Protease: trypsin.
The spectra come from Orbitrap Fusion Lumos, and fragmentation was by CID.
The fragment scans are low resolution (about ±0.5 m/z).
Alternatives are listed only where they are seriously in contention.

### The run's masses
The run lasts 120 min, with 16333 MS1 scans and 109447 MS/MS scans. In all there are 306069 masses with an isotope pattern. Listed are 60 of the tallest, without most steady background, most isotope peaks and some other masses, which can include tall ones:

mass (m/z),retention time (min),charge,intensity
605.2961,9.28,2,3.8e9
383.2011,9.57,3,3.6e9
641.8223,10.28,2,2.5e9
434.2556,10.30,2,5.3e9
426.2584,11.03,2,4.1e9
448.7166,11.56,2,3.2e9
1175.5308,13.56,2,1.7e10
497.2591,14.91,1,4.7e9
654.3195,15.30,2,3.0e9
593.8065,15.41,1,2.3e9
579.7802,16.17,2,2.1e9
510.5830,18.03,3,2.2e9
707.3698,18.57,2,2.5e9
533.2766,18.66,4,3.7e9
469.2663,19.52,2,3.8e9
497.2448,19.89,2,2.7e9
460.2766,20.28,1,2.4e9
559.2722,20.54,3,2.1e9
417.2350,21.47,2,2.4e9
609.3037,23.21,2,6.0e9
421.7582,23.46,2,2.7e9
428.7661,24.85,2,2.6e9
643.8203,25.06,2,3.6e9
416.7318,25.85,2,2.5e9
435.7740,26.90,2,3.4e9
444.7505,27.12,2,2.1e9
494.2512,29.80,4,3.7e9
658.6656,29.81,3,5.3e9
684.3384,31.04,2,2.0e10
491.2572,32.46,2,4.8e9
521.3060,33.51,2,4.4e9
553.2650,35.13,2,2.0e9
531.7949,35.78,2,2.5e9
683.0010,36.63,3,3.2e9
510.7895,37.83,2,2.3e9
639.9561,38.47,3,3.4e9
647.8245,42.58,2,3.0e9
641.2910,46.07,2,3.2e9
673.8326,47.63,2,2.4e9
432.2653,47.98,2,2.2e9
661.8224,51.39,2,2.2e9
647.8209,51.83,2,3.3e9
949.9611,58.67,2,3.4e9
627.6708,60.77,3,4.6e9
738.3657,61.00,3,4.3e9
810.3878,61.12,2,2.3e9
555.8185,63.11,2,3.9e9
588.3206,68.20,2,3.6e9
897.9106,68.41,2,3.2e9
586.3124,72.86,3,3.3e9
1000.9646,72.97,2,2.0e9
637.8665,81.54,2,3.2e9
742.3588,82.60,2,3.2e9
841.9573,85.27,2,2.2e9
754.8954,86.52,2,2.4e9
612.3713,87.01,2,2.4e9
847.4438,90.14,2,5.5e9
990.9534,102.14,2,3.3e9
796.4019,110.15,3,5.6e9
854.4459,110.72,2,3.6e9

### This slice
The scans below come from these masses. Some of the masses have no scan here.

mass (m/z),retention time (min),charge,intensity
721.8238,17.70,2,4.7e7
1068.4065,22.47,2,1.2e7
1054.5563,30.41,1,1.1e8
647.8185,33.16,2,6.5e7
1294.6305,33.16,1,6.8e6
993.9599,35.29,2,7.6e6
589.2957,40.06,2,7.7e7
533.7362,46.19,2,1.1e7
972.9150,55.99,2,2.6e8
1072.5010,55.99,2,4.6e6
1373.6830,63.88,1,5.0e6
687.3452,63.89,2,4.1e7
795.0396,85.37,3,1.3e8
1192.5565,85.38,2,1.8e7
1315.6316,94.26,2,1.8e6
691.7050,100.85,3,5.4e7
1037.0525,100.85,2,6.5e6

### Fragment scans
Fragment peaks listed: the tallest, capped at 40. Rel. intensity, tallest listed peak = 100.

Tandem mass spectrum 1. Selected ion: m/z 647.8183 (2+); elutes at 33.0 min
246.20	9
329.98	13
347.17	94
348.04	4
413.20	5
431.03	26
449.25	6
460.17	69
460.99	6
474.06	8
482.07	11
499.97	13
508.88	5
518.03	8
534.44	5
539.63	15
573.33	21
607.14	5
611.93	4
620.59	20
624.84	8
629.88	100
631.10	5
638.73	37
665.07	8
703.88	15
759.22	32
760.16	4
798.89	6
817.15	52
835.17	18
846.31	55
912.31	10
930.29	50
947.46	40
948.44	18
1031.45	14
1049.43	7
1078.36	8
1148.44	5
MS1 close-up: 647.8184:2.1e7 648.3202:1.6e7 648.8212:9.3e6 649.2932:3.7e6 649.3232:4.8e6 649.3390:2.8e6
Fragment assignments: 246.20 y2; 347.17 y3; 460.17 y4; 573.33 y5; 759.22 y7; 846.31 y8; 947.46 y9; 474.06 y9++; 1078.36 y10; 539.63 y10++; 449.25 b4; 665.07 b6; 835.17 b8; 1049.43 b10; 1148.44 y11-NH3; 431.03 b4-H2O; 518.03 b5-H2O; 817.15 b8-H2O; 1031.45 b10-H2O; 329.98 b3-H2O or y3-NH3; 930.29 b9-H2O or y9-NH3; 638.73 precursor-H2O++; 460.99 y4 13C; 760.16 y7 13C
First choice: ESMTSEGLITAR (0.99)

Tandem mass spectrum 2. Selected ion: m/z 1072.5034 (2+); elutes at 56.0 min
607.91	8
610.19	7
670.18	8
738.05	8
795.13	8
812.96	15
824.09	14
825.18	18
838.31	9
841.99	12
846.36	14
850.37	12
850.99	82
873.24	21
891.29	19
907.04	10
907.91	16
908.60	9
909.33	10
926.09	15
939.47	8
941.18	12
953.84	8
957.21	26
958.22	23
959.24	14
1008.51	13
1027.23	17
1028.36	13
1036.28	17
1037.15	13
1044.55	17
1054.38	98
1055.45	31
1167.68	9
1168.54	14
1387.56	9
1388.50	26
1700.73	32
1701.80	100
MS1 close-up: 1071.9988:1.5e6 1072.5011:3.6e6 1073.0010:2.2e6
Fragment assignments: -
First choice: unassigned

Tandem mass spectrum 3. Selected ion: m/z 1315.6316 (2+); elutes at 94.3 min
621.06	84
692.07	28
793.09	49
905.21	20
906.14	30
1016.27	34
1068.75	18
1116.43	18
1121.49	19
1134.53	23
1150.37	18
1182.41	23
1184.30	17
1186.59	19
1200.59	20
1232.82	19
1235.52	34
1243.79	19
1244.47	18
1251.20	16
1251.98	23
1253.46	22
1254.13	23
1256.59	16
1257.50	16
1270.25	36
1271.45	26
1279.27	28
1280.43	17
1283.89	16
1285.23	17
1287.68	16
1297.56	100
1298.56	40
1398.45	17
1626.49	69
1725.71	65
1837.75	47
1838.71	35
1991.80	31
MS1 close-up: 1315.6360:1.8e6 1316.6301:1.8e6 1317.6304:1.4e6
Fragment assignments: 621.06 y5; 692.07 y6; 793.09 y7; 906.14 y8; 1121.49 y10; 1235.52 y11; 1398.45 y12; 1626.49 y13; 1725.71 y14; 1838.71 y15; 905.21 b9; 1837.75 b16; 1016.27 y9-H2O; 1991.80 b18-H2O
First choice: FVQGSTTALVC[+125.0477]YNSQITAPYADR (0.90)

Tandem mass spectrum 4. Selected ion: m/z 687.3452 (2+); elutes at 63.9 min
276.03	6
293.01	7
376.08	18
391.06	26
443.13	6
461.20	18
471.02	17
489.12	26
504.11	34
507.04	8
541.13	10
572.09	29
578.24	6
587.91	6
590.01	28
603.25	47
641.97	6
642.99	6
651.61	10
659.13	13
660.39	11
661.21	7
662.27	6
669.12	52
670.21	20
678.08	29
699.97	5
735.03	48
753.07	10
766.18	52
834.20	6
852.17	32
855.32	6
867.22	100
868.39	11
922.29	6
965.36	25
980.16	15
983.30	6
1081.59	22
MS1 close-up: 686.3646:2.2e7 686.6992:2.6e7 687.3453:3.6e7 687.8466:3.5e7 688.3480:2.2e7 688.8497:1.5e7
Fragment assignments: 276.03 y2; 391.06 y3; 504.11 y4; 603.25 y5; 766.18 y6; 867.22 y7; 980.16 y8; 1081.59 y9; 541.13 y9++; 293.01 b2; 507.04 b4; 983.30 b8; 376.08 b3-H2O; 489.12 b4-H2O; 590.01 b5-H2O; 753.07 b6-H2O; 852.17 b7-H2O; 965.36 b8-H2O; 678.08 precursor-H2O++; 868.39 y7 13C
First choice: EYTITYVIDEK (0.99)

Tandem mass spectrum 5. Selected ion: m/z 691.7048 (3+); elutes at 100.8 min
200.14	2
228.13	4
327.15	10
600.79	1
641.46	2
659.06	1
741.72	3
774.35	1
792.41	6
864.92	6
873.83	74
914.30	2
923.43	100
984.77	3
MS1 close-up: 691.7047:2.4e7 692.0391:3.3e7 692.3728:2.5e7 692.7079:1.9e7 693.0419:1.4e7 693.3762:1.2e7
Fragment assignments: 774.35 y7; 741.72 y13++; 792.41 y14++; 873.83 y15++; 923.43 y16++; 228.13 b2; 327.15 b3; 864.92 y15-H2O++; 914.30 y16-H2O++; 200.14 a2
First choice: NLVYTPHIYVVDLNIDGK (0.90)

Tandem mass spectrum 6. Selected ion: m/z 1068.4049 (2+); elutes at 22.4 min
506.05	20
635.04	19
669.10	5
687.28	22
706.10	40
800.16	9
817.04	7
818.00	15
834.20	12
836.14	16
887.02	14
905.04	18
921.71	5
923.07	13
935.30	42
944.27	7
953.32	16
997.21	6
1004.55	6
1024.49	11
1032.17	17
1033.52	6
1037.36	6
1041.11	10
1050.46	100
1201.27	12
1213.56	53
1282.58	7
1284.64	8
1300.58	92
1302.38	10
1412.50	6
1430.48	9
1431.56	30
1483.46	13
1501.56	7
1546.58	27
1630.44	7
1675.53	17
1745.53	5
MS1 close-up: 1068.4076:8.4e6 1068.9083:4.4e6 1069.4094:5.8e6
Fragment assignments: 506.05 y4; 635.04 y5; 706.10 y6; 834.20 y7; 935.30 y8; 1050.46 y9; 1213.56 y10; 1300.58 y11; 1431.56 y12; 1546.58 y13; 1675.53 y14; 953.32 y16++; 836.14 b7; 923.07 b8; 1201.27 b10; 1302.38 b11; 1430.48 b12; 1501.56 b13; 1630.44 b14; 1745.53 b15; 817.04 y7-NH3; 1032.17 y9-H2O; 1282.58 y11-H2O; 944.27 y16-H2O++; 687.28 b6-H2O; 818.00 b7-H2O; 905.04 b8-H2O; 1412.50 b12-H2O; 1483.46 b13-H2O
First choice: ETTEEDMSYDTQAEDEDK (0.99)

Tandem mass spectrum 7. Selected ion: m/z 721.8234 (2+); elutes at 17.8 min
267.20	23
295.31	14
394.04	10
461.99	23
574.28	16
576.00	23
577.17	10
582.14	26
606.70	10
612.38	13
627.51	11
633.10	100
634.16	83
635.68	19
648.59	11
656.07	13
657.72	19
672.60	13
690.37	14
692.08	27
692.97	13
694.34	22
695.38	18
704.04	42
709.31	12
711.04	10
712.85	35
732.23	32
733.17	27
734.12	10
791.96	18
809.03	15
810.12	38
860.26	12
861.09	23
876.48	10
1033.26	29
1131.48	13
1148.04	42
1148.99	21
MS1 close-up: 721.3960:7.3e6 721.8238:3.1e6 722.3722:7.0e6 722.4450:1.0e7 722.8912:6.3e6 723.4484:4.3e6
Fragment assignments: 461.99 y4; 576.00 y5; 633.10 y6; 732.23 y7; 860.26 y8; 574.28 y11++; 582.14 b5; 809.03 b7; 692.08 b6-H2O; 791.96 b7-NH3; 577.17 y5 13C
First choice: MYDGDQVGNSVTR selected as M+1 (0.98)

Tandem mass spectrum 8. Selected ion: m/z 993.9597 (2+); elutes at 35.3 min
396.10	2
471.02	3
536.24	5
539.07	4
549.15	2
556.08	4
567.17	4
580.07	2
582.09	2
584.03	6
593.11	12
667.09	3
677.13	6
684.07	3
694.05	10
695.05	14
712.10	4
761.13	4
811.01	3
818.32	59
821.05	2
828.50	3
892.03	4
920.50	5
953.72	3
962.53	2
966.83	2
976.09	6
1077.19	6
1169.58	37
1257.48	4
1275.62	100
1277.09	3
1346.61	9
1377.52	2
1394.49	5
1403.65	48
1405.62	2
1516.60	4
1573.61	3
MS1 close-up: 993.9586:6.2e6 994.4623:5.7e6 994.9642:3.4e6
Fragment assignments: 536.24 y4; 593.11 y5; 761.13 y7; 818.32 y8; 1077.19 y11; 539.07 y11++; 1275.62 y13; 1346.61 y14; 1403.65 y15; 1516.60 y16; 1573.61 y17; 471.02 b5; 584.03 b6; 712.10 b8; 1169.58 b13; 1394.49 b16; 1257.48 y13-H2O; 396.10 b4-H2O; 567.17 b6-NH3; 694.05 b8-H2O; 695.05 b8-NH3; 1377.52 b16-NH3; 556.08 a6; 684.07 a8
First choice: PSDNGIGAPTSGDGPAGPYTR (0.99)

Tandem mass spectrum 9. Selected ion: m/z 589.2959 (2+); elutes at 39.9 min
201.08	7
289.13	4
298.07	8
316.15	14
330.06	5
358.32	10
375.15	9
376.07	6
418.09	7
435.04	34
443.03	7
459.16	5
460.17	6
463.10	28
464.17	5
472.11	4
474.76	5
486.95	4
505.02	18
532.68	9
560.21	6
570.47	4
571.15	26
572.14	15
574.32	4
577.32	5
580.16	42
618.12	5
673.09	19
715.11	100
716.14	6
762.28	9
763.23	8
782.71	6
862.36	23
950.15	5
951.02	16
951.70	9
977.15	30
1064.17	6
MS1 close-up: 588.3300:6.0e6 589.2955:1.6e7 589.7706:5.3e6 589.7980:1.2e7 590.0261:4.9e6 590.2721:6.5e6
Fragment assignments: 289.13 y2; 418.09 y3; 505.02 y4; 618.12 y5; 715.11 y6; 358.32 y6++; 862.36 y7; 977.15 y8; 532.68 y9++; 201.08 b2; 316.15 b3; 463.10 b4; 560.21 b5; 673.09 b6; 298.07 b3-H2O; 435.04 a4; 580.16 precursor-H2O++; 464.17 b4 13C; 716.14 y6 13C
First choice: LSDFPLSENR (0.99)

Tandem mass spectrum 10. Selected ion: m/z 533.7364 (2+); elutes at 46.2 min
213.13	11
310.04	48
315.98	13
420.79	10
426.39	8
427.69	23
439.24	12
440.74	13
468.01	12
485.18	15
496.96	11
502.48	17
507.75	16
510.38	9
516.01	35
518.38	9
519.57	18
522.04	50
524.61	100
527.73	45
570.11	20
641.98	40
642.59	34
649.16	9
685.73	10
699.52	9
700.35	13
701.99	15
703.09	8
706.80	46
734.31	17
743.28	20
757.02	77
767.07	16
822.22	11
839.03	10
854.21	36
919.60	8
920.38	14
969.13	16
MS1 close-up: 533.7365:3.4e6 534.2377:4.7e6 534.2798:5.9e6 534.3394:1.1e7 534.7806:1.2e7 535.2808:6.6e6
Fragment assignments: 310.04 y2; 439.24 y3; 570.11 y4; 854.21 y6; 427.69 y6++; 969.13 y7; 485.18 y7++; 213.13 b2; 496.96 b4; 757.02 b6; 920.38 b7; 524.61 precursor-H2O++
First choice: PDFHMEYK (0.99)

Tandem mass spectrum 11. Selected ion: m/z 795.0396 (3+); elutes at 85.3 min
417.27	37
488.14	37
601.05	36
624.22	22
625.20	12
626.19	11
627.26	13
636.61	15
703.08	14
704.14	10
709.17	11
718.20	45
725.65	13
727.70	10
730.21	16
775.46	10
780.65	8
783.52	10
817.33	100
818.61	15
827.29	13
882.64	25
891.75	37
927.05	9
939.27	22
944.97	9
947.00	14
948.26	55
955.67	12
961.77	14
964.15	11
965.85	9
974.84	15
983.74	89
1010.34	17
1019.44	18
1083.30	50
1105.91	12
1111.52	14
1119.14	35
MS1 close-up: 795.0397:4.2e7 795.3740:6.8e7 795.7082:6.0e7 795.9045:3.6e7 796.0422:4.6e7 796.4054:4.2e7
Fragment assignments: 417.27 y4; 488.14 y5; 601.05 y6; 730.21 y7; 817.33 y8; 1111.52 y10; 1105.91 y19++; 636.61 b11++; 718.20 b12++; 827.29 b14++; 891.75 b15++; 983.74 b17++; 1019.44 b18++; 1083.30 b19++; 1119.14 b20++; 709.17 b12-H2O++; 974.84 b17-H2O++; 1010.34 b18-H2O++; 948.26 y9 or b16++
First choice: ATGFIQEHEMQYMSELAAQAK (0.99)

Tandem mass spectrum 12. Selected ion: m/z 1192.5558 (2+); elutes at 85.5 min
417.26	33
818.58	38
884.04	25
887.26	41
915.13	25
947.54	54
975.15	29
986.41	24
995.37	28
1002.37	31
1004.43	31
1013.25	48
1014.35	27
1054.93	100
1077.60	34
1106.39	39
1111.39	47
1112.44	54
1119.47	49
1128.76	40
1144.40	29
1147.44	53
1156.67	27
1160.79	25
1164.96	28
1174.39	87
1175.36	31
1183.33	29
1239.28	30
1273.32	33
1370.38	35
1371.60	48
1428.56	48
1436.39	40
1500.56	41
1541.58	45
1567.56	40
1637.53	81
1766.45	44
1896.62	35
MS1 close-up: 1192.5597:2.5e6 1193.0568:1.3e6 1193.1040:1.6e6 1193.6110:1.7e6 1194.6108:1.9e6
Relative to scan 11, the neutral mass is about 1.00 Da heavier. Recurring here: that scan's b20++, y4, y10 and y19++.
Fragment assignments: 417.26 y4; 1111.39 y10; 1371.60 y12; 1500.56 y13; 1637.53 y14; 1766.45 y15; 1004.43 y17++; 1106.39 y19++; 1156.67 y20++; 1013.25 b9; 1144.40 b10; 1273.32 b11; 1436.39 b12; 1567.56 b13; 1896.62 b16; 1119.47 b20++; 995.37 b9-H2O; 884.04 b8 or y15++; 1183.33 precursor-H2O++; 1014.35 b9 13C
First choice: ATGFIQEHEMQ[+0.9840]YMSELAAQAK (0.85); something unlisted (0.15)

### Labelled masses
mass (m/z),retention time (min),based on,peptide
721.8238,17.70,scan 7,MYDGDQVGNSVTR selected as M+1
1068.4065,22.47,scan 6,ETTEEDMSYDTQAEDEDK
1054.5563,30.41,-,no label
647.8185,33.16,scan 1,ESMTSEGLITAR
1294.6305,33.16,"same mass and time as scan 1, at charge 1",ESMTSEGLITAR
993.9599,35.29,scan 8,PSDNGIGAPTSGDGPAGPYTR
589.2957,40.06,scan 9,LSDFPLSENR
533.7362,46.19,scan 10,PDFHMEYK
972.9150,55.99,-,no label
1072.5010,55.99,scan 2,no label
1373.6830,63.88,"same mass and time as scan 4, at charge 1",EYTITYVIDEK
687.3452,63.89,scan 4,EYTITYVIDEK
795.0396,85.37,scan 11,ATGFIQEHEMQYMSELAAQAK
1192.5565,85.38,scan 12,ATGFIQEHEMQ[+0.9840]YMSELAAQAK
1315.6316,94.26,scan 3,FVQGSTTALVC[+125.0477]YNSQITAPYADR
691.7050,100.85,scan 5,NLVYTPHIYVVDLNIDGK
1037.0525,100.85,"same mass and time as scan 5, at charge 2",NLVYTPHIYVVDLNIDGK